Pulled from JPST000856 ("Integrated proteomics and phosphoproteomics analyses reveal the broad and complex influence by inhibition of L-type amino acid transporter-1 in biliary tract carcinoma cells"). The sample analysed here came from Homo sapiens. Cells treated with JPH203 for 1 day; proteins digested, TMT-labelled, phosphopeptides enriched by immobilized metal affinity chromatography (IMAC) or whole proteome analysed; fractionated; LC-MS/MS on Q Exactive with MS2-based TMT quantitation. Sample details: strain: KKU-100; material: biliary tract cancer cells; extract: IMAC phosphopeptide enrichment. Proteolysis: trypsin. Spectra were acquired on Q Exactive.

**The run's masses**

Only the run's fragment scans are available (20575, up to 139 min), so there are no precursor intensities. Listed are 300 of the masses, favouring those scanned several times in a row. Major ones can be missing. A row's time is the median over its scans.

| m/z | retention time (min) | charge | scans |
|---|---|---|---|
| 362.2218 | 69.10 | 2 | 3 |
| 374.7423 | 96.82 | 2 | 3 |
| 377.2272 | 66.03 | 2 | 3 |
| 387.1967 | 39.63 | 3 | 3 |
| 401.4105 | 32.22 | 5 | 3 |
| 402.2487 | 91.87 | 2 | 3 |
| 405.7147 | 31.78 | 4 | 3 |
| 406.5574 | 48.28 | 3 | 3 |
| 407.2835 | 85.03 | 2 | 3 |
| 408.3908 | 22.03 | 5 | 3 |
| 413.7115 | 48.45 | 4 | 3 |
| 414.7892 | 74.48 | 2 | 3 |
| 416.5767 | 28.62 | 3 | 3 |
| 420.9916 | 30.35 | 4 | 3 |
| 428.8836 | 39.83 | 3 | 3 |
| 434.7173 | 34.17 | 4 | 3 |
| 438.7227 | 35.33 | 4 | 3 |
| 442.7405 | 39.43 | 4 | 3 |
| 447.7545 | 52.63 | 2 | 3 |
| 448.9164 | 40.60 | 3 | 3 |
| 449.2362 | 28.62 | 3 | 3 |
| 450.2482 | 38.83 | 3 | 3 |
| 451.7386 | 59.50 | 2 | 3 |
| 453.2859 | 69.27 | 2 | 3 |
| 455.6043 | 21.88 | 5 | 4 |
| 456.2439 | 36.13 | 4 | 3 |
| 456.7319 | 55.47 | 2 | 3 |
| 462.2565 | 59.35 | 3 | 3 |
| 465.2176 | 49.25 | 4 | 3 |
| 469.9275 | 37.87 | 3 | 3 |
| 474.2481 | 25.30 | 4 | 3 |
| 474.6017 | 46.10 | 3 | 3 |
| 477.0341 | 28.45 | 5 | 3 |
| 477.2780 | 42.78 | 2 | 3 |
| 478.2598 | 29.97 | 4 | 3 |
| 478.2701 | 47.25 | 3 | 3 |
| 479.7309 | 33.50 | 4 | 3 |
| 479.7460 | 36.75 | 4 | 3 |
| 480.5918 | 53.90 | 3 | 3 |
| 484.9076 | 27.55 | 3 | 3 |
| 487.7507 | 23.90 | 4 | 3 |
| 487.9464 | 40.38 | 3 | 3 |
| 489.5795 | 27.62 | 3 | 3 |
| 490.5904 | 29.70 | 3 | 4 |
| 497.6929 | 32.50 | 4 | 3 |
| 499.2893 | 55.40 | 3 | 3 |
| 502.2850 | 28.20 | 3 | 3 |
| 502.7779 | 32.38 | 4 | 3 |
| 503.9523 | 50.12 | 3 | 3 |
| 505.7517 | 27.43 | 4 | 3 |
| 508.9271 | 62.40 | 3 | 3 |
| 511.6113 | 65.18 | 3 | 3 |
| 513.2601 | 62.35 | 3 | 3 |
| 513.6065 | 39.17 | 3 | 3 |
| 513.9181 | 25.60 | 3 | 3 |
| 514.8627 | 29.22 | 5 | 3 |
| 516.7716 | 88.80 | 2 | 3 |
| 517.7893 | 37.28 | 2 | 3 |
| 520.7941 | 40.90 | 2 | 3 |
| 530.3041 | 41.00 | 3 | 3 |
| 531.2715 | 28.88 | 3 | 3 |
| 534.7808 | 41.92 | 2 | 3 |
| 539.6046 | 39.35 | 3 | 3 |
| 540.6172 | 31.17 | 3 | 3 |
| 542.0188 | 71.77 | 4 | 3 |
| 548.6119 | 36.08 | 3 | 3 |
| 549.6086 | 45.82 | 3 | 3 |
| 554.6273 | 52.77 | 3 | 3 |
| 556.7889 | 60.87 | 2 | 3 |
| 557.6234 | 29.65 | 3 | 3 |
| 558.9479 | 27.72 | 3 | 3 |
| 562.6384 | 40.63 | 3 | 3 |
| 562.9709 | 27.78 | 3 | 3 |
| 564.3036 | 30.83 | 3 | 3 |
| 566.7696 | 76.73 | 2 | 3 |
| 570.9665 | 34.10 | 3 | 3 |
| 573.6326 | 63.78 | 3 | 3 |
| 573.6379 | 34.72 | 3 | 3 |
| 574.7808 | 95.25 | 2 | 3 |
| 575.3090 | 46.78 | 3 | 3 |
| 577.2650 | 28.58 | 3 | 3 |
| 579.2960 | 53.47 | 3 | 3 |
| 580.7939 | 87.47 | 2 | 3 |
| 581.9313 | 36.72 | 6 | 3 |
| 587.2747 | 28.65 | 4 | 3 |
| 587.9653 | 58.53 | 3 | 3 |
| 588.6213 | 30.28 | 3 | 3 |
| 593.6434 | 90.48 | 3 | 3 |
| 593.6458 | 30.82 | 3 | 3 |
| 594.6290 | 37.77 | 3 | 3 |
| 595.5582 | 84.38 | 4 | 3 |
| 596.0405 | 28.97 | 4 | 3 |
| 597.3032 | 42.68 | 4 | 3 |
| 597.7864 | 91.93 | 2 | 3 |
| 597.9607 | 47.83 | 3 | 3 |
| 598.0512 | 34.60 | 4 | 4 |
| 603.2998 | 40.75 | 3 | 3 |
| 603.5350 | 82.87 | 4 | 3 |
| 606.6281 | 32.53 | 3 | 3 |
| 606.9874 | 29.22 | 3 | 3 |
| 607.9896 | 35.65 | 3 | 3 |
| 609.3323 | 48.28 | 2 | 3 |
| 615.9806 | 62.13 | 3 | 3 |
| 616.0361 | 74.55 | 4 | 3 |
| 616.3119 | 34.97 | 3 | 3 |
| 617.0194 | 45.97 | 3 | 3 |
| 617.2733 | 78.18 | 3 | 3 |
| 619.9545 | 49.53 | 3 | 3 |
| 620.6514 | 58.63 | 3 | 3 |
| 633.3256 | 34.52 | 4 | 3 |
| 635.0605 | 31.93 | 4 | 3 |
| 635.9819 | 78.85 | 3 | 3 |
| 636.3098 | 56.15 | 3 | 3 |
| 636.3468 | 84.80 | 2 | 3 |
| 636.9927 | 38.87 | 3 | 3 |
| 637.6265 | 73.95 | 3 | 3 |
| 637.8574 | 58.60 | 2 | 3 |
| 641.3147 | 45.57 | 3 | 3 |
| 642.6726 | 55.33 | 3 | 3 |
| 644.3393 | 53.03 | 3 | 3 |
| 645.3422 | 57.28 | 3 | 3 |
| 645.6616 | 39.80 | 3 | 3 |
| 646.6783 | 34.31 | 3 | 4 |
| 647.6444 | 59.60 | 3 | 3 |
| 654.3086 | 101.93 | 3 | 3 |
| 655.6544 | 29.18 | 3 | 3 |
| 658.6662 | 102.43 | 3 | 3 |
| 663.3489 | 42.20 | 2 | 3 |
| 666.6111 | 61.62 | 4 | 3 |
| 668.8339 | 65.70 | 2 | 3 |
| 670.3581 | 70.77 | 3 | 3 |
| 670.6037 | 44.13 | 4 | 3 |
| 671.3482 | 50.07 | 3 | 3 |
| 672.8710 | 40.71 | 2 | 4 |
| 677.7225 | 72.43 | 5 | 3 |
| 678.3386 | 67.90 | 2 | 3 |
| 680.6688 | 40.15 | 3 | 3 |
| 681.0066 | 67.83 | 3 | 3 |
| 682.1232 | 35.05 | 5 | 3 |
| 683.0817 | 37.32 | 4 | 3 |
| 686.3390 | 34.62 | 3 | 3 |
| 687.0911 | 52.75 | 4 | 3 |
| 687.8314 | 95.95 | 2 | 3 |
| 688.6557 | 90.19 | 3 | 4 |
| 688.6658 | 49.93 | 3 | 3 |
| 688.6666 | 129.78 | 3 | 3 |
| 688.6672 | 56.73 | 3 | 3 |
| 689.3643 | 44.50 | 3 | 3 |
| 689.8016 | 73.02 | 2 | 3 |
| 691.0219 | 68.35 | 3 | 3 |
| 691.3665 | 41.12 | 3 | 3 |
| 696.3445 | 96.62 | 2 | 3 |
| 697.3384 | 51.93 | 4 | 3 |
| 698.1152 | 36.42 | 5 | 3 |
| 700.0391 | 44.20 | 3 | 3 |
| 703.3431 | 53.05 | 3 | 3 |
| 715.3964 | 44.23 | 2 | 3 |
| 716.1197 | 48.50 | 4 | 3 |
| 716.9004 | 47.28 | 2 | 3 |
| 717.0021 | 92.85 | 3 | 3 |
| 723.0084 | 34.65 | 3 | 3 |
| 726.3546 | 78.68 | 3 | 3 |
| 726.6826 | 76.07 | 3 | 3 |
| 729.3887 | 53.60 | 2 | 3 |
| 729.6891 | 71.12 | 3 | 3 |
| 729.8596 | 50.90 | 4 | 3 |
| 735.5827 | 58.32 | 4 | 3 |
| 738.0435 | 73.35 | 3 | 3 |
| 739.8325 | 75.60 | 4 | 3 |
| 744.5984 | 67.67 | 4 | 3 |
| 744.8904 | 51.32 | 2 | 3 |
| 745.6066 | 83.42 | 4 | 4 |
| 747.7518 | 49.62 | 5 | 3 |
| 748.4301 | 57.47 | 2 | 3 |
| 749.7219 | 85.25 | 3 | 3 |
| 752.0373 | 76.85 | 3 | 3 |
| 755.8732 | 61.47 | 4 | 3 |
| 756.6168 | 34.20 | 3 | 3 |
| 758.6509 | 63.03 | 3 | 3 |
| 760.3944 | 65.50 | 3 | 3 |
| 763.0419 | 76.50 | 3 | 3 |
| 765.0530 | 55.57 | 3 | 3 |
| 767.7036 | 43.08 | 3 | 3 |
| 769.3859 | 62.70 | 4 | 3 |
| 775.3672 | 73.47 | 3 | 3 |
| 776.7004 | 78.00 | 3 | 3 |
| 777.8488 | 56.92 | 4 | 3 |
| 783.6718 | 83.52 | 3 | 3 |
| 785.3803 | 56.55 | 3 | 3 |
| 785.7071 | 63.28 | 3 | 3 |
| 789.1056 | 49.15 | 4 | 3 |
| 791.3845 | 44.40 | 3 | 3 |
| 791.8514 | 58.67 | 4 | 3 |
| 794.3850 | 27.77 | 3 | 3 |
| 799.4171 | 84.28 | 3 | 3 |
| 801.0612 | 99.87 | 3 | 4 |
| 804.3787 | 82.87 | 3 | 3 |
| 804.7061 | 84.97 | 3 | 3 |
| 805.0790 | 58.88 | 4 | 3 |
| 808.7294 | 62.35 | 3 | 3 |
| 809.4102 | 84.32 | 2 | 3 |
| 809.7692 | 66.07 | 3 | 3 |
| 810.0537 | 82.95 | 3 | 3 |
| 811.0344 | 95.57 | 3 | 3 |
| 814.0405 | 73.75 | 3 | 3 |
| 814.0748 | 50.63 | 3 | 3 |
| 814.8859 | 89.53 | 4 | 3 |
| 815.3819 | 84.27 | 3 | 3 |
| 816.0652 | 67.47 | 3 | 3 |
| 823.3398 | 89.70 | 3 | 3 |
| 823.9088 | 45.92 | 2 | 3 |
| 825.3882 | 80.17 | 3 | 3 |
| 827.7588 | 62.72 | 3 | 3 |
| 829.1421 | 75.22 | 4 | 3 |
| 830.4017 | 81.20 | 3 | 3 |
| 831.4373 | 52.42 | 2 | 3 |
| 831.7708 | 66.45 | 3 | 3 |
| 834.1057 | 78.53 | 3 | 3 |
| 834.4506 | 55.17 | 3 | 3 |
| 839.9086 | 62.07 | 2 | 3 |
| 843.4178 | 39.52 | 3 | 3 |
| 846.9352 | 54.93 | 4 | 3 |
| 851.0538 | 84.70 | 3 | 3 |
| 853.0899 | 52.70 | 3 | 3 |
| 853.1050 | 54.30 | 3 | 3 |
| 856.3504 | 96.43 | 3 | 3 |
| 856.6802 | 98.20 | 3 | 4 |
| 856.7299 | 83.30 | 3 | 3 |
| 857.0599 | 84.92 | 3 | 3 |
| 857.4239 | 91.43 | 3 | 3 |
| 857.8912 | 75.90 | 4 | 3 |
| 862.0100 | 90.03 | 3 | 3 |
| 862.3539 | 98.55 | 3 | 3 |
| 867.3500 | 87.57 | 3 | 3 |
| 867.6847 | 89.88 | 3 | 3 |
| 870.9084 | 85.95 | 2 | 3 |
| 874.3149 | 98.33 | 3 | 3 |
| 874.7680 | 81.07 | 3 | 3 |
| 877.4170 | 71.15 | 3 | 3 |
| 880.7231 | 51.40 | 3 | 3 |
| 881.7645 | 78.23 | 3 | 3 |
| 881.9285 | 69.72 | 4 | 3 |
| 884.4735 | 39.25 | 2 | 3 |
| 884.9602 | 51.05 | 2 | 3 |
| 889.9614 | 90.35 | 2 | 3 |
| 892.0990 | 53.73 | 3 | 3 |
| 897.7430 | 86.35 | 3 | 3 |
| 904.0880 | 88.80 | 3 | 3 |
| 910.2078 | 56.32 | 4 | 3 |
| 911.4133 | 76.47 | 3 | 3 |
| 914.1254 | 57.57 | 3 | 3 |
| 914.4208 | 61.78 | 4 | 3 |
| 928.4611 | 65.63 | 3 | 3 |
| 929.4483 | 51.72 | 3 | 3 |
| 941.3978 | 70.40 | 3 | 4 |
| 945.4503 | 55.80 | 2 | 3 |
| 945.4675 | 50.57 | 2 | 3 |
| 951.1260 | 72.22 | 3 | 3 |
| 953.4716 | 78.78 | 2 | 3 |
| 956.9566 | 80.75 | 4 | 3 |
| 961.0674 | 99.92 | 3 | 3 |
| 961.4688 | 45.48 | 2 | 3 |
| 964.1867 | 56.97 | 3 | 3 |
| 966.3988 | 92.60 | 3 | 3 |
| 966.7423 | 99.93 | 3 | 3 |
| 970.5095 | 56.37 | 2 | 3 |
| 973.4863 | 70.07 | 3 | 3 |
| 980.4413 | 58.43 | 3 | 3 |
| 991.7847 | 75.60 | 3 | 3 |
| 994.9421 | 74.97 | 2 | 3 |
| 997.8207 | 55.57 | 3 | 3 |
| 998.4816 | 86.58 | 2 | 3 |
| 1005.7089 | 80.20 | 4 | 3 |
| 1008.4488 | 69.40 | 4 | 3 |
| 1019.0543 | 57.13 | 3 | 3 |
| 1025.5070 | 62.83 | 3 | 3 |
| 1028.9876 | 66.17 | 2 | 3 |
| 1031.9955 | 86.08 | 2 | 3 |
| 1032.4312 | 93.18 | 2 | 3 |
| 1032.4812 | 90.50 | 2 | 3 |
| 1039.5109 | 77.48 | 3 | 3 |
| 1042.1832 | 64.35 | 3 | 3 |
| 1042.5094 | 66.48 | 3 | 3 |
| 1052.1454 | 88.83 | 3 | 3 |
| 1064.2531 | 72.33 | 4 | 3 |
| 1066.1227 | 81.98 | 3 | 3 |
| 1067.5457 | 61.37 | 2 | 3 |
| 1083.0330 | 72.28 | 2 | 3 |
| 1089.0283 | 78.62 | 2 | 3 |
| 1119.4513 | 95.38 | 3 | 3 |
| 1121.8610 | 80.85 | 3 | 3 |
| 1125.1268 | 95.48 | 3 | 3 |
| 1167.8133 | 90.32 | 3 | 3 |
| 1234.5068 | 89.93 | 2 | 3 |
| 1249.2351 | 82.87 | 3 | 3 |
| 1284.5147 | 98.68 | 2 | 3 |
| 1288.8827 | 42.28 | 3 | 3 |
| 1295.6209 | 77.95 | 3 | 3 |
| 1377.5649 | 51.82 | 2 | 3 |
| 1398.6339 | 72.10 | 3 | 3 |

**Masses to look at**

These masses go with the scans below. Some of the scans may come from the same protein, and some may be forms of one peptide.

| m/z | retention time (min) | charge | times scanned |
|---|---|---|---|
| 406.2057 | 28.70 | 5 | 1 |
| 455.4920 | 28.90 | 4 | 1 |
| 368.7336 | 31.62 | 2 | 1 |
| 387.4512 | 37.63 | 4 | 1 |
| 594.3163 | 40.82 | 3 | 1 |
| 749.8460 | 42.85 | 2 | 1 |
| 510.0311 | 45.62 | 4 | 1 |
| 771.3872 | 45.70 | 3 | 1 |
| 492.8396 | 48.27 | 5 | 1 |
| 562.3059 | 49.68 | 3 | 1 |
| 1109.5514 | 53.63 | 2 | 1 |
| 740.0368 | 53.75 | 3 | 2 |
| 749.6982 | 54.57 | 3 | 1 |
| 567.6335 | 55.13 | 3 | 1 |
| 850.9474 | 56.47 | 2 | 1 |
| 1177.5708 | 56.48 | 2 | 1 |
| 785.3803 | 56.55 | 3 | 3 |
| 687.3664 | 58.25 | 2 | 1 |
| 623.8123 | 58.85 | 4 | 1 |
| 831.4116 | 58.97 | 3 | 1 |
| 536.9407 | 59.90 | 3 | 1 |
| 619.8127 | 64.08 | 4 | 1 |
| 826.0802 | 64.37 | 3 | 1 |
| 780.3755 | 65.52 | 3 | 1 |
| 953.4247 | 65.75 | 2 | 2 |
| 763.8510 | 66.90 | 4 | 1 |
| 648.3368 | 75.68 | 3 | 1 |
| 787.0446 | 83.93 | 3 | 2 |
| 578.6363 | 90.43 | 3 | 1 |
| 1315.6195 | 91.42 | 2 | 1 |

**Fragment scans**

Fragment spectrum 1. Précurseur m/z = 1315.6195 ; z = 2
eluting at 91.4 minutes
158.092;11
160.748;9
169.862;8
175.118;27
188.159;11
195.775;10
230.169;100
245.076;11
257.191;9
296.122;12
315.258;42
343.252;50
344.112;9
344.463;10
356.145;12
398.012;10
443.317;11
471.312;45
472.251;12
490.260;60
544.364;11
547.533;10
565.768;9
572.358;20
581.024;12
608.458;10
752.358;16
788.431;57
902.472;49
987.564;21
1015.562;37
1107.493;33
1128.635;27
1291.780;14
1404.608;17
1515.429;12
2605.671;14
Ion assignments: tag ion at 230.17, y4 at 490.26, b5 at 788.43, b1 at 343.25, b6 at 902.47, b2 at 471.31, a1 at 315.26, b7 at 1015.56, y9 at 1107.49, b8 at 1128.64, y1 at 175.12, a7 at 987.56, b3 at 572.36, y12-H3PO4 at 1404.61, y6 at 752.36, internal PEE at 356.15, y4-H2O at 472.25, y1-NH3 at 158.09, a3 at 544.36, internal DE at 245.08, a2 at 443.32
Rank 1: (tmt)-LQTTDNLLPMS(ph)PEEFDEVSR (0.99)
Source protein: Signal transducer and activator of transcription 1-alpha/beta (STAT1, P42224)

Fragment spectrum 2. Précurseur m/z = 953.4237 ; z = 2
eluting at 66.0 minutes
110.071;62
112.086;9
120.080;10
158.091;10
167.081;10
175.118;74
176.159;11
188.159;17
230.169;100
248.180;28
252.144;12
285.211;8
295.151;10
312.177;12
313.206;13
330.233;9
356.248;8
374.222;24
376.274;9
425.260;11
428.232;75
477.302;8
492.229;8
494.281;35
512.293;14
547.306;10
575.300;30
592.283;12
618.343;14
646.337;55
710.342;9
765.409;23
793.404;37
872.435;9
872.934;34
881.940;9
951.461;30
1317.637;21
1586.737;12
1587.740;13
Ion assignments: tag ion at 230.17, b2-CH4SO at 428.23, y1 at 175.12, imm(H) at 110.07, b4-CH4SO at 646.34, b5-CH4SO at 793.40, y4-H2O at 494.28, y9-H3PO4 at 951.46, b3-CH4SO at 575.30, y4 at 512.29, y2 at 312.18, y3 at 425.26, y1-NH3 at 158.09, y2-NH3 at 295.15, imm(F) at 120.08, imm(R-NH3) at 112.09, b4 at 710.34, b2 at 492.23
Rank 1: (tmt)-M(ox)DFAFPGST(ph)N(deam)SLHR (0.75)
Source protein: Integrin beta-4 (ITGB4, P16144), if the peptide is right

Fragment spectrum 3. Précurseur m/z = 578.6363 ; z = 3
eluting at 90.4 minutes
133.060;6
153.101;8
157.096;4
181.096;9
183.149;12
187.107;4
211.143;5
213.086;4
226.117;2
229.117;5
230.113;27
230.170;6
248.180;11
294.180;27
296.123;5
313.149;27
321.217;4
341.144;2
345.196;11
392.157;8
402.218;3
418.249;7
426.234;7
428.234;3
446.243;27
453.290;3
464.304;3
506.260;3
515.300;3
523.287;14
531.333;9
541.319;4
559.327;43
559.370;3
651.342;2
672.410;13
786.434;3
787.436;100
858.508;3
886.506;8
Ion assignments: b5 at 787.44, b3 at 559.33, b2 at 446.24, y3-H3PO4 at 313.15, y2 at 230.11, y5-H3PO4 at 523.29, b4 at 672.41, internal PL-CO at 183.15, b1 at 345.20, a3 at 531.33, b6 at 886.51, internal PLT(ph) at 392.16, a2 at 418.25, y4-H3PO4 at 426.23, y1 at 133.06, tag ion at 230.17, internal PL at 211.14, internal ID at 229.12, internal VG at 157.10, b3-H2O at 541.32, y2-NH3 at 213.09, b2-H2O at 428.23, a6 at 858.51, internal GAP at 226.12, y7-H3PO4 at 651.34
Rank 1: (tmt)-DTIIDVVGAPLT(ph)PN (0.99)
Source protein: DNA methyltransferase 1-associated protein 1 (DMAP1, Q9NPF5)

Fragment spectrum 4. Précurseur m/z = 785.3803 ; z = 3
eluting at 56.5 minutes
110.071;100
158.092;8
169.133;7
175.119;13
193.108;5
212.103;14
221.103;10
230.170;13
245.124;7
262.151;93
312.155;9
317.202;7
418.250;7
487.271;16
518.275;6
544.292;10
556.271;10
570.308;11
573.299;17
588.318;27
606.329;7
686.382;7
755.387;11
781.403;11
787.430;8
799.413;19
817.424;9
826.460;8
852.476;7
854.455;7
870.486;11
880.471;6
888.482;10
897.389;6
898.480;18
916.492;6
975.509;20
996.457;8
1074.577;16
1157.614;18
Ion assignments: imm(H) at 110.07, y2 at 262.15, b4-H3PO4 at 588.32, y9 at 975.51, b6-H3PO4 at 799.41, b7-H3PO4 at 898.48, y11-CH4SO at 1157.61, y5 at 573.30, y10 at 1074.58, b3-H2O at 487.27, internal PN at 212.10, tag ion at 230.17, y1 at 175.12, y5-NH3 at 556.27, y8 at 888.48, internal PVD at 312.16, y7 at 787.43, b7 at 996.46, y1-NH3 at 158.09, y6 at 686.38, b2 at 418.25, y2-NH3 at 245.12, b1 at 317.20, b6 at 897.39, b8-H3PO4^2 at 518.28
Rank 1: (tmt)-STST(ph)PNVHM(ox)VSTTLPVDSR (0.50); (tmt)-STS(ph)TPNVHM(ox)VSTTLPVDSR (0.45)
The peaks do not settle the modification site.
Source protein: RAF proto-oncogene serine/threonine-protein kinase (RAF1, P04049)

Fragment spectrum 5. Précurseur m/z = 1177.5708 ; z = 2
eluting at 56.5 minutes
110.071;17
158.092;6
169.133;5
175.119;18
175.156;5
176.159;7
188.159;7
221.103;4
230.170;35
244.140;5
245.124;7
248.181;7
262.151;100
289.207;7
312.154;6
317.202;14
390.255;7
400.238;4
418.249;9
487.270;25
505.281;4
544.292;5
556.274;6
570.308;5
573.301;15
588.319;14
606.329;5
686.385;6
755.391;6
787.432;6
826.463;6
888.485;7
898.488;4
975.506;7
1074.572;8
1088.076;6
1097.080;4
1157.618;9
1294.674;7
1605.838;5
Ion assignments: y2 at 262.15, tag ion at 230.17, b3-H2O at 487.27, y1 at 175.12, imm(H) at 110.07, y5 at 573.30, b1 at 317.20, b4-H3PO4 at 588.32, y11-CH4SO at 1157.62, b2 at 418.25, y10 at 1074.57, y12-CH4SO at 1294.67, a1 at 289.21, y2-NH3 at 245.12, y8 at 888.49, a2 at 390.26, y9 at 975.51, internal PVD at 312.15, y5-NH3 at 556.27, y7 at 787.43, y6 at 686.39, y1-NH3 at 158.09, y2-H2O at 244.14, b2-H2O at 400.24, b7-H3PO4 at 898.49, b3 at 505.28
Rank 1: (tmt)-STST(ph)PNVHM(ox)VSTTLPVDSR (0.98)
Source protein: RAF proto-oncogene serine/threonine-protein kinase (RAF1, P04049)

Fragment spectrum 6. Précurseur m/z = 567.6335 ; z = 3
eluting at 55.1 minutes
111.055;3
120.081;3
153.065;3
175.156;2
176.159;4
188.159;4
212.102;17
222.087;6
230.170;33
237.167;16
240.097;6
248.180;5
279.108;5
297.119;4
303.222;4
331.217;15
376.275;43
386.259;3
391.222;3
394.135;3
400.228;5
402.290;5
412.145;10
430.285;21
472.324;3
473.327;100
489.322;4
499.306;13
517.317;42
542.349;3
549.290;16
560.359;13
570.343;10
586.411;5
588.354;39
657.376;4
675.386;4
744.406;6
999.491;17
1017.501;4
Ion assignments: y2 at 473.33, y1 at 376.28, b3 at 517.32, b4 at 588.35, tag ion at 230.17, b2 at 430.29, y2^2 at 237.17, b1 at 331.22, b3-H2O at 499.31, a4 at 560.36, b4-H2O at 570.34, b6-H3PO4 at 744.41, a2 at 402.29, y3 at 586.41, b5 at 675.39, b9-H3PO4 at 1017.50, a3 at 489.32, a1 at 303.22, b5-H2O at 657.38
Rank 1: (tmt)-TVSASS(ph)TGDLPK(tmt) (0.70); (tmt)-TVSASST(ph)GDLPK(tmt) (0.30)
The peaks do not settle the modification site.
Source protein: SRSF protein kinase 2 (SRPK2, P78362)

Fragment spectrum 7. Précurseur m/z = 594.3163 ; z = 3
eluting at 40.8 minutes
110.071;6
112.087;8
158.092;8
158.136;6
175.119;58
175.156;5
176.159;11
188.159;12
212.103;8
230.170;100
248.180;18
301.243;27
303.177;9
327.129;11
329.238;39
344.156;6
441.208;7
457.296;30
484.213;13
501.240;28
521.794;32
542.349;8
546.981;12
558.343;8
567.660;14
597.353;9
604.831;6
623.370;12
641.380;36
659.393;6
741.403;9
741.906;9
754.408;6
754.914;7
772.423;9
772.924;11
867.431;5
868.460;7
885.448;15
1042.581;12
Ion assignments: tag ion at 230.17, y1 at 175.12, b1 at 329.24, b4-H3PO4 at 641.38, y8^2 at 521.79, b2 at 457.30, y5 at 501.24, a1 at 301.24, y5-NH3 at 484.21, y8 at 1042.58, internal PGGD at 327.13, b3 at 558.34, imm(R-NH3) at 112.09, internal PSK(tmt) at 542.35, internal PGG at 212.10, y1-NH3 at 158.09
Rank 1: (tmt)-VQTT(ph)PSK(tmt)PGGDR (0.98)
Source protein: Cell division cycle protein 20 homolog (CDC20, Q12834)

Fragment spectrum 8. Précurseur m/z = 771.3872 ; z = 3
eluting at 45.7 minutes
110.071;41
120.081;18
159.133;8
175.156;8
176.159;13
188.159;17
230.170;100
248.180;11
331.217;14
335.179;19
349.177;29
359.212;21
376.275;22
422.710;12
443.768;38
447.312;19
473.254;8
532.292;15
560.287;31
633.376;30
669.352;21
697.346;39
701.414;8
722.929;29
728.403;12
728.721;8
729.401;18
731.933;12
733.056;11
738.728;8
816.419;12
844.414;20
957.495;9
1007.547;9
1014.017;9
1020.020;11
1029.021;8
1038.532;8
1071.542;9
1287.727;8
Ion assignments: tag ion at 230.17, imm(H) at 110.07, b5 at 697.35, y6^2 at 443.77, b4 at 560.29, y4 at 633.38, b5^2 at 349.18, y1 at 376.28, b1 at 359.21, a5 at 669.35, b6 at 844.41, y2 at 447.31, imm(F) at 120.08, a4 at 532.29, a1 at 331.22, a6 at 816.42, b6^2 at 422.71, b7 at 957.50, b8 at 1071.54, p-H3PO4^3 at 738.73, b3 at 473.25
Rank 1: (tmt)-EGGSHFINTSS(ph)PRGEAK(tmt) (0.85); (tmt)-EGGSHFINTS(ph)SPRGEAK(tmt) (0.05)
The peaks do not settle the modification site.
Source protein: F-box-like/WD repeat-containing protein TBL1X (TBL1X, O60907)

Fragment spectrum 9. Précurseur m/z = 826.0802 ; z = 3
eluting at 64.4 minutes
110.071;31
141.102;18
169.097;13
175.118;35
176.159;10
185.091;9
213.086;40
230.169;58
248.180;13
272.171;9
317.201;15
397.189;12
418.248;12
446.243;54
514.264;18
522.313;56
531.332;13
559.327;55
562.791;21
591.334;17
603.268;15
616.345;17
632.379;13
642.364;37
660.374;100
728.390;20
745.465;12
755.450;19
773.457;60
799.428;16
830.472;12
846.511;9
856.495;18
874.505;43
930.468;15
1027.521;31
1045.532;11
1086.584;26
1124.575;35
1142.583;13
Ion assignments: b4 at 660.37, b5 at 773.46, tag ion at 230.17, y4 at 522.31, b3 at 559.33, b2 at 446.24, b6 at 874.51, internal PD at 213.09, b4-H2O at 642.36, y10-H3PO4 at 1124.58, y1 at 175.12, y9-H3PO4 at 1027.52, imm(H) at 110.07, b8 at 1086.58, y10-H3PO4^2 at 562.79, y6-H3PO4 at 728.39, b5-H2O at 755.45, b6-H2O at 856.50, y9-H3PO4^2 at 514.26, internal PA-CO at 141.10, y5-H3PO4 at 591.33, y7-H3PO4 at 799.43, b1 at 317.20, y8-H3PO4 at 930.47, y10-NH3^2 at 603.27, a4 at 632.38, internal PA at 169.10, a3 at 531.33, a2 at 418.25, a5 at 745.47, internal APPM at 397.19, internal PD-CO at 185.09, a6 at 846.51
Rank 1: (tmt)-SELTLTPDPAPPMAHS(ph)PLHR (0.99)
Source protein: Sphingosine kinase 2 (SPHK2, Q9NRA0)

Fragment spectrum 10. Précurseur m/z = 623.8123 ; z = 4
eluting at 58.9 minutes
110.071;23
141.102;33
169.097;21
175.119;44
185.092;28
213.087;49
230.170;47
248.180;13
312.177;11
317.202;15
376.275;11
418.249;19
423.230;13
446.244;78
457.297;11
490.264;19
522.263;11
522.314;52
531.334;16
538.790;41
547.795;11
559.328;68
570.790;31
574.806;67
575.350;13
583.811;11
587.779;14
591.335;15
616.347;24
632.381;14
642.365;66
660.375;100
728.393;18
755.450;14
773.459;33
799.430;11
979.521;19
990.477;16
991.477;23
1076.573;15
Relative to scan 9, the neutral mass is about 16.00 Da heavier. The peaks in common include that scan's b1, b2, b3, b4, b5, y1 and y4.
Ion assignments: b4 at 660.38, b2 at 446.24, b3 at 559.33, b4-H2O at 642.37, y4 at 522.31, internal PD at 213.09, tag ion at 230.17, y1 at 175.12, internal PA-CO at 141.10, b5 at 773.46, y10-H3PO4^2 at 570.79, internal PD-CO at 185.09, imm(H) at 110.07, internal PA at 169.10, a2 at 418.25, y6-H3PO4 at 728.39, a3 at 531.33, b1 at 317.20, y5-H3PO4 at 591.34, a4 at 632.38, b5-H2O at 755.45, y7-H3PO4 at 799.43, y2 at 312.18, y9-H3PO4^2 at 522.26
Rank 1: (tmt)-SELTLTPDPAPPM(ox)AHS(ph)PLHR (0.99)
Source protein: Sphingosine kinase 2 (SPHK2, Q9NRA0)

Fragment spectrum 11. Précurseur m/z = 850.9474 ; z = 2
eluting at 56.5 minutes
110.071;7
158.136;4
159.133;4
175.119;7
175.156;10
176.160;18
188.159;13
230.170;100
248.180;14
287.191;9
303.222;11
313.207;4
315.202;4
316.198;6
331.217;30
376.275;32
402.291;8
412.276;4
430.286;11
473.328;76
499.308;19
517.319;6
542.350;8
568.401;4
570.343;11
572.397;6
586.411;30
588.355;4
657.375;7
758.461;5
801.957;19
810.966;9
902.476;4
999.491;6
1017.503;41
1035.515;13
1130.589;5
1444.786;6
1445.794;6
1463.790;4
Ion assignments: tag ion at 230.17, y2 at 473.33, b9-H3PO4 at 1017.50, y1 at 376.28, y3 at 586.41, b1 at 331.22, p-H3PO4^2 at 801.96, b3-H2O at 499.31, b2 at 430.29, a1 at 303.22, b4-H2O at 570.34, a2 at 402.29, b5-H3PO4 at 657.38, b3 at 517.32, b10-H3PO4 at 1130.59, y5 at 758.46, y3-H2O at 568.40, b2-H2O at 412.28, b4 at 588.36, b8-H3PO4 at 902.48
Rank 1: (tmt)-TVSAS(ph)STGDLPK(tmt) (0.75); (tmt)-TVSASS(ph)TGDLPK(tmt) (0.15); (tmt)-TVSASST(ph)GDLPK(tmt) (0.05)
The peaks do not settle the modification site.
Source protein: SRSF protein kinase 2 (SRPK2, P78362)

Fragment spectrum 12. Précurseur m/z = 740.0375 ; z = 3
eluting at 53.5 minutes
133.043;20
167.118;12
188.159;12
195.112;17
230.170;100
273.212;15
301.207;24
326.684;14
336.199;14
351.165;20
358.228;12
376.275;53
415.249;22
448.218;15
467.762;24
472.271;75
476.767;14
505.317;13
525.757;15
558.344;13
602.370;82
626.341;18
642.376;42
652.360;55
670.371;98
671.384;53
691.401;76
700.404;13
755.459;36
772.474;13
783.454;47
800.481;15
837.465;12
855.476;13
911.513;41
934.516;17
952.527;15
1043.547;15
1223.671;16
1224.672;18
Ion assignments: tag ion at 230.17, b6 at 670.37, y3 at 602.37, b4 at 472.27, b6-H2O at 652.36, y1 at 376.28, b7 at 783.45, a6 at 642.38, b8 at 911.51, a7 at 755.46, b1 at 301.21, b3 at 415.25, imm(C(cam)) at 133.04, internal PP at 195.11, y7-H3PO4 at 952.53, y7^2 at 525.76, a1 at 273.21, y4-H3PO4^2 at 336.20, y7-H3PO4^2 at 476.77, y2 at 505.32, y6-H3PO4 at 855.48, b2 at 358.23, internal PP-CO at 167.12
Rank 1: (tmt)-AGGGPTLQC(cam)PPPSS(ph)PEK(tmt) (0.95)
Source protein: Membrane-bound acylglycerophosphatidylinositol O-acyltransferase MBOAT7 (MBOAT7, Q96N66)

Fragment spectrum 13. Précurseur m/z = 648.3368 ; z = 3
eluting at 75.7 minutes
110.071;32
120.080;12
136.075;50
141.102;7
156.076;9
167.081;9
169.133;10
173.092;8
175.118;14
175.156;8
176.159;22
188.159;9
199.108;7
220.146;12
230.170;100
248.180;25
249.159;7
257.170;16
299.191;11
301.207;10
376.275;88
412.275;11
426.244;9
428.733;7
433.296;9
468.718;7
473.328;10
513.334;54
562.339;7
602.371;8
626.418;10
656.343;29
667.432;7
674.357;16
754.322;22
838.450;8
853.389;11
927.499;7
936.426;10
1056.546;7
Ion assignments: tag ion at 230.17, y1 at 376.28, y2 at 513.33, imm(Y) at 136.08, imm(H) at 110.07, b4-H3PO4 at 656.34, b4 at 754.32, y2^2 at 257.17, b5 at 853.39, b2-H3PO4 at 412.28, b6-H2O at 936.43, y3 at 626.42, internal TA at 173.09, b7-H3PO4 at 927.50, b8-H3PO4 at 1056.55
Rank 1: (tmt)-S(ph)LEDVTAEYIHK(tmt) (0.99)
Source protein: Ankycorbin (RAI14, Q9P0K7)

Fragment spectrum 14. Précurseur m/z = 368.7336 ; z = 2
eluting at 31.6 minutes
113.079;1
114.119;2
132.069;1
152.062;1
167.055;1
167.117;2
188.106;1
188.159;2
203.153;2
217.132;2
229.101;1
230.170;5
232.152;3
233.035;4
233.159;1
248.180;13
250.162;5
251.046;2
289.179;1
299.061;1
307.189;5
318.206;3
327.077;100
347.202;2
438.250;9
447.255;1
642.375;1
Ion assignments: -
Rank 1: unassigned

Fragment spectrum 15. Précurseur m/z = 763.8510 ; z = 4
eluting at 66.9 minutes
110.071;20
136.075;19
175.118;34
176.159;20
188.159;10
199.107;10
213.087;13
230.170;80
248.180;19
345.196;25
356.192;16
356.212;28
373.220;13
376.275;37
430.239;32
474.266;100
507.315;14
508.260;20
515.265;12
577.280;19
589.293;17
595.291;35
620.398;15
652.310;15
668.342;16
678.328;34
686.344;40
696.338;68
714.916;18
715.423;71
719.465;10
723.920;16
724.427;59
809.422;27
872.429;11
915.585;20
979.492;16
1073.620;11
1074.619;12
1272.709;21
Ion assignments: y4 at 474.27, tag ion at 230.17, b4 at 696.34, y6 at 686.34, b3 at 595.29, y1 at 175.12, b4-H2O at 678.33, b5 at 809.42, b1 at 345.20, b2 at 508.26, imm(H) at 110.07, imm(Y) at 136.08, b3-H2O at 577.28, y5 at 589.29, a4 at 668.34, b7-H2O at 979.49, y3-NH3 at 356.19, y3 at 373.22, internal PD at 213.09, internal TP at 199.11
Rank 1: (tmt)-DYSTLTSVS(ph)SHDS(ph)RLTAGVPDTPTR (0.10); (tmt)-DYSTLTSVS(ph)SHDSRLT(ph)AGVPDTPTR (0.10); (tmt)-DYSTLTS(ph)VSSHDS(ph)RLTAGVPDTPTR (0.10); (tmt)-DYSTLTS(ph)VSSHDSRLT(ph)AGVPDTPTR (0.05)
The peaks do not settle the modification site.
Source protein: Integrin beta-4 (ITGB4, P16144), if the peptide is right

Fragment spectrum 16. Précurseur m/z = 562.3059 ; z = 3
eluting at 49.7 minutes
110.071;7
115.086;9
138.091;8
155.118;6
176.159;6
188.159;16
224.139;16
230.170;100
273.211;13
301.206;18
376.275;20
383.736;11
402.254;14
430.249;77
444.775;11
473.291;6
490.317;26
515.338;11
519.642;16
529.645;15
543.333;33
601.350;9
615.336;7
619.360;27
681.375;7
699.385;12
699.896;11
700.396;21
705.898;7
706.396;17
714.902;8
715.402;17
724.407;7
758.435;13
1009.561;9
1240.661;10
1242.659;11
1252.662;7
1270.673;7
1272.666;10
Ion assignments: tag ion at 230.17, b2 at 430.25, b3 at 543.33, y3 at 619.36, y2 at 490.32, y1 at 376.28, b1 at 301.21, p-H3PO4^3 at 529.65, a2 at 402.25, y4-NH3 at 758.44, a1 at 273.21, b5-H3PO4 at 699.39, y5^2 at 444.78, a3 at 515.34, y3-H2O at 601.35, y2-NH3 at 473.29
Rank 1: (tmt)-AEISS(ph)IRENK(tmt) (0.65); (tmt)-AEIS(ph)SIRENK(tmt) (0.35)
The peaks do not settle the modification site.
Source protein: Ankycorbin (RAI14, Q9P0K7)

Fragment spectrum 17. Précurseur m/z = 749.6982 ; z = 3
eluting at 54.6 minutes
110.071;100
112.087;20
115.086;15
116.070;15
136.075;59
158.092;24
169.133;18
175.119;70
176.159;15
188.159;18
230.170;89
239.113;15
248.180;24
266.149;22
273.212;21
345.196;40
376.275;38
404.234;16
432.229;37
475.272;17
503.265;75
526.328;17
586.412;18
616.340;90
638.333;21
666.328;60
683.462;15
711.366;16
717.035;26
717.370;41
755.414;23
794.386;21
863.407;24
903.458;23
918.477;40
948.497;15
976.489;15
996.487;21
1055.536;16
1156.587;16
Ion assignments: imm(H) at 110.07, y6 at 616.34, tag ion at 230.17, b3 at 503.27, y1 at 175.12, b4 at 666.33, imm(Y) at 136.08, p-H3PO4^3 iso1 at 717.37, b1 at 345.20, y8-NH3 at 918.48, b2 at 432.23, p-H3PO4^3 at 717.04, b6-H3PO4 at 863.41, y1-NH3 at 158.09, y7-NH3 at 755.41, a4 at 638.33, b5 at 794.39, imm(R-NH3) at 112.09, a3 at 475.27, y9-NH3 at 1055.54, y10-NH3 at 1156.59, a2 at 404.23, internal TH at 239.11, b7-H3PO4 at 976.49
Rank 1: (tmt)-DSAYQS(ph)ITHYRPVSASR (0.90); (tmt)-DSAYQSIT(ph)HYRPVSASR (0.05)
The peaks do not settle the modification site.
Source protein: Emerin (EMD, P50402)

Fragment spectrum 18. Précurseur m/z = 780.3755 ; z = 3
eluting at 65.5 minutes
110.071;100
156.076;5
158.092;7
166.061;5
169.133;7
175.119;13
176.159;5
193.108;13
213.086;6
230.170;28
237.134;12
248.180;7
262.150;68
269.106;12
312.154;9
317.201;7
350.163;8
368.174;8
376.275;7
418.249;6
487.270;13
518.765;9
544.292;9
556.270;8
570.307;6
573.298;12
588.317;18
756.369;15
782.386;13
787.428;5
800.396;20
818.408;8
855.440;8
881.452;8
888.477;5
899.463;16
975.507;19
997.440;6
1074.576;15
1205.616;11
Relative to scan 5, this peptide measures about 15.02 Da lighter. The peaks in common include scan 5's b2, y1, y2, y5, y7, y8, y9 and y10.
Ion assignments: imm(H) at 110.07, y2 at 262.15, tag ion at 230.17, b6-H3PO4 at 800.40, y9 at 975.51, b4-H3PO4 at 588.32, b7-H3PO4 at 899.46, y10 at 1074.58, b3-H2O at 487.27, y1 at 175.12, internal HM at 269.11, y5 at 573.30, internal VH at 237.13, y11 at 1205.62, internal PN(deam)V at 312.15, b8-H3PO4^2 at 518.77, y5-NH3 at 556.27, internal VHM at 368.17, y15-H2O^2 at 818.41, b1 at 317.20, y1-NH3 at 158.09, b2 at 418.25, internal PN(deam) at 213.09, b7 at 997.44, y8 at 888.48, y7 at 787.43
Rank 1: (tmt)-STST(ph)PN(deam)VHMVSTTLPVDSR (0.90)
Source protein: RAF proto-oncogene serine/threonine-protein kinase (RAF1, P04049)

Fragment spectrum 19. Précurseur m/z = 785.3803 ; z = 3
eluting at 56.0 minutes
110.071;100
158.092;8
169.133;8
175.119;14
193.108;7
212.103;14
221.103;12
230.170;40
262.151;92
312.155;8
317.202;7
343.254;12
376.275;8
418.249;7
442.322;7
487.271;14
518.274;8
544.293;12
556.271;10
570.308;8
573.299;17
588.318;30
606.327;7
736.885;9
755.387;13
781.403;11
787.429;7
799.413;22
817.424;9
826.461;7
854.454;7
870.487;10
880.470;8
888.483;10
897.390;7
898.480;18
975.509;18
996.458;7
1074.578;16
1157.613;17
Ion assignments: imm(H) at 110.07, y2 at 262.15, tag ion at 230.17, b4-H3PO4 at 588.32, b6-H3PO4 at 799.41, b7-H3PO4 at 898.48, y9 at 975.51, y11-CH4SO at 1157.61, y5 at 573.30, y10 at 1074.58, y1 at 175.12, internal PN at 212.10, b3-H2O at 487.27, y5-NH3 at 556.27, y8 at 888.48, internal PVD at 312.16, y1-NH3 at 158.09, b8-H3PO4^2 at 518.27, b2 at 418.25, b6 at 897.39, b7 at 996.46, y7 at 787.43, b1 at 317.20
Rank 1: (tmt)-STST(ph)PNVHM(ox)VSTTLPVDSR (0.50); (tmt)-STS(ph)TPNVHM(ox)VSTTLPVDSR (0.50)
The peaks do not settle the modification site.
Source protein: RAF proto-oncogene serine/threonine-protein kinase (RAF1, P04049)

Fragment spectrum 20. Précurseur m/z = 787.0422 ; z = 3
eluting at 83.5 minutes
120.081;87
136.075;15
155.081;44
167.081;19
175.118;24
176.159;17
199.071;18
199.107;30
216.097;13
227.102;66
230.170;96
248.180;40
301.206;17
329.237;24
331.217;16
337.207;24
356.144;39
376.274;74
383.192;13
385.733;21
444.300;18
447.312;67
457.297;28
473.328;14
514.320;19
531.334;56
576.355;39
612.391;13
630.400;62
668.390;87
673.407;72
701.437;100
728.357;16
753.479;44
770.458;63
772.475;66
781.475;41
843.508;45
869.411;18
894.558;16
Ion assignments: tag ion at 230.17, b5 at 668.39, a6 at 753.48, b6 at 781.48, b2 at 457.30, b1 at 329.24, y1 at 175.12, b3 at 514.32, b7 at 894.56
Rank 1: (tmt)-VQGPGILPGLDS(ph)ES(ph)ASSSIR (0.20); (tmt)-VQGPGILPGLDSES(ph)AS(ph)SSIR (0.10); (tmt)-VQGPGILPGLDSES(ph)ASS(ph)SIR (0.10); (tmt)-VQGPGILPGLDS(ph)ESAS(ph)SSIR (0.10)
The peaks do not settle the modification site.
Source protein: Proton-activated chloride channel (PACC1, Q9H813), if the peptide is right

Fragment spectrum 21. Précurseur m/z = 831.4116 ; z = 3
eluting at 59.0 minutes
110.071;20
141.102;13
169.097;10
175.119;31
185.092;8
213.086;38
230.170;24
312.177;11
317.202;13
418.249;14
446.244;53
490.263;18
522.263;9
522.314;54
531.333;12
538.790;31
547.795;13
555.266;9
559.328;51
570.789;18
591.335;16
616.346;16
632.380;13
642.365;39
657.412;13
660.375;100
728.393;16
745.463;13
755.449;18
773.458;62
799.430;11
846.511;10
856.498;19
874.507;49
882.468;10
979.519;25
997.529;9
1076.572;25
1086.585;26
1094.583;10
Same neutral mass as scan 10, at another charge and at about the same time. The peaks in common include that scan's b1, b2, b3, b4, b5, y1, y2 and y4.
Ion assignments: b4 at 660.38, b5 at 773.46, y4 at 522.31, b2 at 446.24, b3 at 559.33, b6 at 874.51, b4-H2O at 642.37, internal PD at 213.09, y1 at 175.12, b8 at 1086.59, tag ion at 230.17, imm(H) at 110.07, b6-H2O at 856.50, y10-H3PO4^2 at 570.79, b5-H2O at 755.45, y6-H3PO4 at 728.39, y5-H3PO4 at 591.34, a2 at 418.25, b1 at 317.20, a5 at 745.46, internal PA-CO at 141.10, a4 at 632.38, a3 at 531.33, y7-H3PO4 at 799.43, y2 at 312.18, internal PA at 169.10, a6 at 846.51, y9-H3PO4^2 at 522.26, internal PD-CO at 185.09
Rank 1: (tmt)-SELTLTPDPAPPM(ox)AHS(ph)PLHR (0.99)
Source protein: Sphingosine kinase 2 (SPHK2, Q9NRA0)

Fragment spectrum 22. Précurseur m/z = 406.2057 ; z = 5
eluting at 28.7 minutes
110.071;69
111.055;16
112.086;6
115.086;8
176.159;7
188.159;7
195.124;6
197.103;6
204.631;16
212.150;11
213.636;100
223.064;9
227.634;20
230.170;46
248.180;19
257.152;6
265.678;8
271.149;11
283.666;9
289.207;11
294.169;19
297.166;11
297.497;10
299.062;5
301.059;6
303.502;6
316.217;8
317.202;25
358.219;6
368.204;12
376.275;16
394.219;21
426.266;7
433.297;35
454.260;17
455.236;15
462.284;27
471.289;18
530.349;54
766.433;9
Ion assignments: imm(H) at 110.07, y3 at 530.35, tag ion at 230.17, y2 at 433.30, y7-H3PO4^2 at 462.28, b1 at 317.20, b2^2 at 227.63, b2 at 454.26, y1 at 376.28, a1 at 289.21, b3^2 at 271.15, y3^2 at 265.68, a2 at 426.27, imm(R-NH3) at 112.09
Rank 1: (tmt)-SHSAGRT(ph)PGRT(ph)PGK(tmt) (0.75); (tmt)-SHS(ph)AGRT(ph)PGRTPGK(tmt) (0.15); (tmt)-SHS(ph)AGRTPGRT(ph)PGK(tmt) (0.10)
The peaks do not settle the modification site.
Source protein: Cell division cycle protein 20 homolog (CDC20, Q12834)

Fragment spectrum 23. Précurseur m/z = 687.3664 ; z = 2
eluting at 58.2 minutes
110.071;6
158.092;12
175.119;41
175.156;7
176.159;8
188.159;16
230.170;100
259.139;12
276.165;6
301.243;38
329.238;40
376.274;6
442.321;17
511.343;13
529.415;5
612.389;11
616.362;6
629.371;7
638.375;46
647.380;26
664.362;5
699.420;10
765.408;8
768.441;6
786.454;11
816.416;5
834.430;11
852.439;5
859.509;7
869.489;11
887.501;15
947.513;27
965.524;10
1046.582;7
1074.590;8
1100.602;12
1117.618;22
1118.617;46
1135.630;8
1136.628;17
Ion assignments: tag ion at 230.17, p-H3PO4^2 at 638.38, y1 at 175.12, b1 at 329.24, a1 at 301.24, y9-H3PO4 at 947.51, b2 at 442.32, b7-H3PO4 at 887.50, b3-H3PO4 at 511.34, y2-NH3 at 259.14, y1-NH3 at 158.09, y8-H3PO4 at 834.43, b6-H3PO4 at 786.45, b4-H3PO4 at 612.39, b5-H3PO4 at 699.42, y7 at 765.41, y2 at 276.17, y6 at 664.36
Rank 1: (tmt)-VLS(ph)TSSTLTR (0.98)
Source protein: Integrin beta-4 (ITGB4, P16144)

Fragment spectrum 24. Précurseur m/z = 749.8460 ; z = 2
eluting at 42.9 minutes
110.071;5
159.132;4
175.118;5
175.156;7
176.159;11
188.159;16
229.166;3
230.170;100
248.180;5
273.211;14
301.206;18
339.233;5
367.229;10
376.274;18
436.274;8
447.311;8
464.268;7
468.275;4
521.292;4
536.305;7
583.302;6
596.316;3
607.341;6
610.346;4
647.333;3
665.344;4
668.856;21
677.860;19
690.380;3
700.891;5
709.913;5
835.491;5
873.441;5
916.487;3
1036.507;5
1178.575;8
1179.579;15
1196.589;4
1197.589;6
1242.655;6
Ion assignments: tag ion at 230.17, y1 at 376.27, b1 at 301.21, a1 at 273.21, a2 at 436.27, y2 at 447.31, b2 at 464.27, y3 at 607.34, b3 at 521.29, b5-H3PO4 at 647.33, y4-CH4SO at 690.38
Rank 1: (tmt)-AYGGS(ph)M(ox)C(cam)AK(tmt) (0.99)
Source protein: Large ribosomal subunit protein eL34 (RPL34, P49207)

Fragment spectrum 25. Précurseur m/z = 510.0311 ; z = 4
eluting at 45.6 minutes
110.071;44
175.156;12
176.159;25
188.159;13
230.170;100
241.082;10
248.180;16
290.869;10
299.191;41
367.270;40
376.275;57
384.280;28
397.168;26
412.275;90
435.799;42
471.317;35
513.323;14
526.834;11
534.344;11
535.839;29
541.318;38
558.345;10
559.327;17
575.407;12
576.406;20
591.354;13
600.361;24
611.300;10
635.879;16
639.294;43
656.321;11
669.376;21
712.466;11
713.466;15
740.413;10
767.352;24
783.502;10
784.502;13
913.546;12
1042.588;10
Ion assignments: tag ion at 230.17, b2-H3PO4 at 412.28, y1 at 376.28, imm(H) at 110.07, b3 at 639.29, y3^2 at 435.80, y2^2 at 367.27, b3-H3PO4 at 541.32, y4^2 at 471.32, y5^2 at 535.84, b1 at 397.17, b4 at 767.35, y6^2 at 600.36, b4-H3PO4 at 669.38, y7^2 at 635.88, y6-H2O^2 at 591.35, y5-H2O^2 at 526.83, a3 at 611.30, y3^3 at 290.87, b5-H3PO4 at 740.41
Rank 1: (tmt)-S(ph)IEQAEEAHK(tmt)K(tmt) (0.99)
Source protein: Transcription factor HIVEP2 (HIVEP2, P31629)

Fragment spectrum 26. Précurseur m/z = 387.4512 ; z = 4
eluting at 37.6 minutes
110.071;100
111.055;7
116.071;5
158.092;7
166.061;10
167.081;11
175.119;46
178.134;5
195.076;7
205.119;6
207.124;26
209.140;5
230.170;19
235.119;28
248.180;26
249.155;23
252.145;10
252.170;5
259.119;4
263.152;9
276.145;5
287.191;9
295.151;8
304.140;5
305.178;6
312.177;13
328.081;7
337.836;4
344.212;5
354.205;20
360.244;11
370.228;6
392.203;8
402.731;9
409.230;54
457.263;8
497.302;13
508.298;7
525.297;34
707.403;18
Ion assignments: imm(H) at 110.07, y3 at 409.23, y1 at 175.12, b3 at 525.30, internal PH at 235.12, internal PH-CO at 207.12, b5-H3PO4^2 at 354.21, tag ion at 230.17, b5-H3PO4 at 707.40, y2 at 312.18, a3 at 497.30, a2 at 360.24, b3^2 at 263.15, b6-H3PO4^2 at 402.73, b1 at 287.19, y2-NH3 at 295.15, y3-NH3 at 392.20, y4 at 508.30, y1-NH3 at 158.09, b2-H2O at 370.23, y3^2 at 205.12
Rank 1: (tmt)-GTHLS(ph)PHVPHR (0.99)
Source protein: Integrin beta-4 (ITGB4, P16144)

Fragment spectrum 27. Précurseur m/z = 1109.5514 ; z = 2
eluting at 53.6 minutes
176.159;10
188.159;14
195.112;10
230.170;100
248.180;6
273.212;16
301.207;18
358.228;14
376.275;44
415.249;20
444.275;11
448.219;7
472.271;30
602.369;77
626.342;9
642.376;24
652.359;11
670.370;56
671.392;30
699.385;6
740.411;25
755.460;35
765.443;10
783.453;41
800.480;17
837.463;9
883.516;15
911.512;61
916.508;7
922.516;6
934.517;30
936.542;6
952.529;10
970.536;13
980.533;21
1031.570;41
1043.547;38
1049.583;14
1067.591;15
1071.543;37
The same neutral mass as scan 12, at another charge and at about the same time. Recurring here: that scan's b2, b3, b4, b6, b7, b8, y1 and y3.
Ion assignments: tag ion at 230.17, y3 at 602.37, b8 at 911.51, b6 at 670.37, y1 at 376.28, b7 at 783.45, a9 at 1043.55, b9 at 1071.54, a7 at 755.46, y4-H3PO4 at 671.39, b4 at 472.27, a6 at 642.38, b3 at 415.25, b1 at 301.21, a1 at 273.21, a8 at 883.52, b2 at 358.23, y8-H3PO4 at 1049.58, a4 at 444.28, b6-H2O at 652.36, b7-H2O at 765.44, y7-H3PO4 at 952.53, internal PP at 195.11
Rank 1: (tmt)-AGGGPTLQC(cam)PPPSS(ph)PEK(tmt) (0.95)
Source protein: Membrane-bound acylglycerophosphatidylinositol O-acyltransferase MBOAT7 (MBOAT7, Q96N66)

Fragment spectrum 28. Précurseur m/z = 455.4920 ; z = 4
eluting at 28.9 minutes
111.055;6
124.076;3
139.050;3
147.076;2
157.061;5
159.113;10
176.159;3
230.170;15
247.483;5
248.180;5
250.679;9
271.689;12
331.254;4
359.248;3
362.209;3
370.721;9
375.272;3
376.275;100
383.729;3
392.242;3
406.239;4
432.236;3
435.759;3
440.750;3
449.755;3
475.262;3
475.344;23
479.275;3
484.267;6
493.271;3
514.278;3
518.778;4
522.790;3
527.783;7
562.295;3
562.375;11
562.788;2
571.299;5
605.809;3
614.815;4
Ion assignments: y1 at 376.28, y2 at 475.34, tag ion at 230.17, b2^2 at 271.69, y3 at 562.38, b4-H3PO4^2 at 370.72, b5-H3PO4^2 at 406.24, b6-H3PO4^2 at 449.76, b7-H3PO4^2 at 493.27, y1-NH3 at 359.25
Rank 1: (tmt)-RRES(ph)ASSSSSVK(tmt) (0.98)
Source protein: DNA methyltransferase 1-associated protein 1 (DMAP1, Q9NPF5)

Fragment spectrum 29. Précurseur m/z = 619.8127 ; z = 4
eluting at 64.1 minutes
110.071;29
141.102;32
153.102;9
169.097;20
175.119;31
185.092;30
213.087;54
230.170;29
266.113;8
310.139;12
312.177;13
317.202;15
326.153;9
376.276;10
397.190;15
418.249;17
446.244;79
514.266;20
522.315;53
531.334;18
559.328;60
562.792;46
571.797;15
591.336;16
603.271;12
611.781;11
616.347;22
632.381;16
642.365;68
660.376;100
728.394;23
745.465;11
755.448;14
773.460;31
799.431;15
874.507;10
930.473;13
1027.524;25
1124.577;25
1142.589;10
The same neutral mass as scan 9, at another charge and at about the same time. Shared peaks include that scan's b1, b2, b3, b4, b5, b6, y1 and y4.
Ion assignments: b4 at 660.38, b2 at 446.24, b4-H2O at 642.37, b3 at 559.33, internal PD at 213.09, y4 at 522.32, y10-H3PO4^2 at 562.79, internal PA-CO at 141.10, b5 at 773.46, y1 at 175.12, internal PD-CO at 185.09, imm(H) at 110.07, tag ion at 230.17, y9-H3PO4 at 1027.52, y10-H3PO4 at 1124.58, y6-H3PO4 at 728.39, y9-H3PO4^2 at 514.27, internal PA at 169.10, a3 at 531.33, a2 at 418.25, y5-H3PO4 at 591.34, a4 at 632.38, internal APPM at 397.19, y7-H3PO4 at 799.43, b1 at 317.20, b5-H2O at 755.45, y8-H3PO4 at 930.47, y2 at 312.18, y10-NH3^2 at 603.27, internal PDP at 310.14, a5 at 745.47, y10^2 at 611.78, b6 at 874.51, internal PPM at 326.15
Rank 1: (tmt)-SELTLTPDPAPPMAHS(ph)PLHR (0.99)
Source protein: Sphingosine kinase 2 (SPHK2, Q9NRA0)

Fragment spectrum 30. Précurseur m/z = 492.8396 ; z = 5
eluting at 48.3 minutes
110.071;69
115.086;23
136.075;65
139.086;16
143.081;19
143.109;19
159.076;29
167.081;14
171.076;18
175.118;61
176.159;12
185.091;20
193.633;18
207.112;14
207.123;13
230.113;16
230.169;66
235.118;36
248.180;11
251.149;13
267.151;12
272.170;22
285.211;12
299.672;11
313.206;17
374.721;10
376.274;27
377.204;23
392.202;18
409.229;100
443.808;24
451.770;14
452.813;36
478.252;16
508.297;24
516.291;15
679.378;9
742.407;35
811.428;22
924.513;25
Relative to scan 26, the neutral mass is about 913.39 Da heavier. The peaks in common include that scan's y1, y3 and y4.
Ion assignments: y3 at 409.23, imm(H) at 110.07, tag ion at 230.17, imm(Y) at 136.08, y1 at 175.12, internal PH at 235.12, y6 at 742.41, internal SA at 159.08, y8-H3PO4 at 924.51, y4 at 508.30, internal AA-CO at 115.09, b1 at 377.20, y7-H3PO4 at 811.43, internal AA at 143.08, y3-NH3 at 392.20, b2 at 478.25, internal SAA at 230.11, internal HL at 251.15, internal PH-CO at 207.12
Rank 1: (tmt)-M(ox)TTTSAAAYGTHLS(ph)PHVPHR (0.90)
Source protein: Integrin beta-4 (ITGB4, P16144)

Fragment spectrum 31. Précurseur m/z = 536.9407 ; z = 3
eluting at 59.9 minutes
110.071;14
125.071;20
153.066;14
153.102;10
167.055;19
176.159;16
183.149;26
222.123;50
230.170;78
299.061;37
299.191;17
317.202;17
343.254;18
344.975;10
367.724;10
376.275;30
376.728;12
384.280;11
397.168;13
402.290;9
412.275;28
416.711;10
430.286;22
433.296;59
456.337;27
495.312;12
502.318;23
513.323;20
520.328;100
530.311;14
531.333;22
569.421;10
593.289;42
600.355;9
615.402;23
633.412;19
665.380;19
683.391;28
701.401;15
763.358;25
Ion assignments: y3 at 520.33, tag ion at 230.17, y2 at 433.30, y1 at 376.28, b2-H2O at 412.28, y3-H2O at 502.32, y4-H2O at 615.40, b3 at 531.33, b2 at 430.29, b3-H2O at 513.32, y4 at 633.41, b1 at 317.20, b4-H3PO4 at 600.36, a2 at 402.29
Rank 1: (tmt)-SITS(ph)T(ph)PLSGK(tmt) (0.75); (tmt)-SITST(ph)PLS(ph)GK(tmt) (0.10); (tmt)-SIT(ph)ST(ph)PLSGK(tmt) (0.05)
The peaks do not settle the modification site.
Source protein: Ankycorbin (RAI14, Q9P0K7)

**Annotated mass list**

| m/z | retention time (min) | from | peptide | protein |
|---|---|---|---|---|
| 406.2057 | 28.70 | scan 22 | (tmt)-SHSAGRT(ph)PGRT(ph)PGK(tmt) (site uncertain) | CDC20 |
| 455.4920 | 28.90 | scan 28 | (tmt)-RRES(ph)ASSSSSVK(tmt) | DMAP1 |
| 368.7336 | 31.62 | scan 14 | unlabelled | - |
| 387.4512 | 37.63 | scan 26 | (tmt)-GTHLS(ph)PHVPHR | ITGB4 |
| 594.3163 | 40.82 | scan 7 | (tmt)-VQTT(ph)PSK(tmt)PGGDR | CDC20 |
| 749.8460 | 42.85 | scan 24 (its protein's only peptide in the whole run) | (tmt)-AYGGS(ph)M(ox)C(cam)AK(tmt) | RPL34 (rests on one peptide) |
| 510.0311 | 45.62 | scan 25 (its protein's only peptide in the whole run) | (tmt)-S(ph)IEQAEEAHK(tmt)K(tmt) | HIVEP2 (rests on one peptide) |
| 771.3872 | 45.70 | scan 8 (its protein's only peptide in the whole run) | (tmt)-EGGSHFINTSS(ph)PRGEAK(tmt) (site uncertain) | TBL1X (rests on one peptide) |
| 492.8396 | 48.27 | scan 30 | (tmt)-M(ox)TTTSAAAYGTHLS(ph)PHVPHR | ITGB4 |
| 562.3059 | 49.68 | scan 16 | (tmt)-AEISS(ph)IRENK(tmt) (site uncertain) | RAI14 |
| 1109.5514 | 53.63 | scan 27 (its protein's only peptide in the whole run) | (tmt)-AGGGPTLQC(cam)PPPSS(ph)PEK(tmt) | MBOAT7 (rests on one peptide) |
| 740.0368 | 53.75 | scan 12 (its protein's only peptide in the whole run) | (tmt)-AGGGPTLQC(cam)PPPSS(ph)PEK(tmt) | MBOAT7 (rests on one peptide) |
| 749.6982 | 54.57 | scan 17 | (tmt)-DSAYQS(ph)ITHYRPVSASR (site uncertain) | EMD |
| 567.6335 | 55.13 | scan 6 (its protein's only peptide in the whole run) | (tmt)-TVSASS(ph)TGDLPK(tmt) (site uncertain) | SRPK2 (rests on one peptide) |
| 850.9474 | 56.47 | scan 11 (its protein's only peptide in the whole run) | (tmt)-TVSAS(ph)STGDLPK(tmt) (site uncertain) | SRPK2 (rests on one peptide) |
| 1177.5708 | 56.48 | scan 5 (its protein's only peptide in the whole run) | (tmt)-STST(ph)PNVHM(ox)VSTTLPVDSR | RAF1 (rests on one peptide) |
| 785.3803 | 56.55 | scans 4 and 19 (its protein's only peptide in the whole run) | (tmt)-STST(ph)PNVHM(ox)VSTTLPVDSR (site uncertain) | RAF1 (rests on one peptide) |
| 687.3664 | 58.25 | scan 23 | (tmt)-VLS(ph)TSSTLTR | ITGB4 |
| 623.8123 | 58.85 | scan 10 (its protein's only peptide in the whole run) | (tmt)-SELTLTPDPAPPM(ox)AHS(ph)PLHR | SPHK2 (rests on one peptide) |
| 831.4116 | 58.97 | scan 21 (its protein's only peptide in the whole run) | (tmt)-SELTLTPDPAPPM(ox)AHS(ph)PLHR | SPHK2 (rests on one peptide) |
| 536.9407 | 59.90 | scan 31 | (tmt)-SITS(ph)T(ph)PLSGK(tmt) (site uncertain) | RAI14 |
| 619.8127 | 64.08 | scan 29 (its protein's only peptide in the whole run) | (tmt)-SELTLTPDPAPPMAHS(ph)PLHR | SPHK2 (rests on one peptide) |
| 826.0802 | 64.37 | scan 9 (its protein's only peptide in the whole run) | (tmt)-SELTLTPDPAPPMAHS(ph)PLHR | SPHK2 (rests on one peptide) |
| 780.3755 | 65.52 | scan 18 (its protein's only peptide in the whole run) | (tmt)-STST(ph)PN(deam)VHMVSTTLPVDSR | RAF1 (rests on one peptide) |
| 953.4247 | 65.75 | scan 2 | (tmt)-M(ox)DFAFPGST(ph)N(deam)SLHR (uncertain) | ITGB4, if the peptide is right |
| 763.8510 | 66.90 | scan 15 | (tmt)-DYSTLTSVS(ph)SHDS(ph)RLTAGVPDTPTR (only a guess) | ITGB4, if the peptide is right |
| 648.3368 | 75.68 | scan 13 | (tmt)-S(ph)LEDVTAEYIHK(tmt) | RAI14 |
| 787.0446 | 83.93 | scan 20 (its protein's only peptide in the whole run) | (tmt)-VQGPGILPGLDS(ph)ES(ph)ASSSIR (only a guess) | PACC1, if the peptide is right (rests on one peptide) |
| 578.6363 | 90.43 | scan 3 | (tmt)-DTIIDVVGAPLT(ph)PN | DMAP1 |
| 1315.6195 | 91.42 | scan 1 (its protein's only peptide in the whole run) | (tmt)-LQTTDNLLPMS(ph)PEEFDEVSR | STAT1 (rests on one peptide) |

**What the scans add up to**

- Scans 3 and 28: 2 peptides of DNA methyltransferase 1-associated protein 1 (DMAP1, Q9NPF5). These scans cover residues 434-447 and 451-462 of its 467 residues.
- Scans 7 and 22: 2 peptides of Cell division cycle protein 20 homolog (CDC20, Q12834). These scans cover residues 49-62 and 67-78 of its 499 residues.
- Scans 13, 16 and 31: 3 peptides of Ankycorbin (RAI14, Q9P0K7). These scans cover residues 293-302, 314-323 and 667-678 of its 980 residues.
- Scans 23, 26 and 30: 3 peptides of Integrin beta-4 (ITGB4, P16144). These scans cover residues 1461-1490 of its 1822 residues. Scans 2 and 15 may belong here too.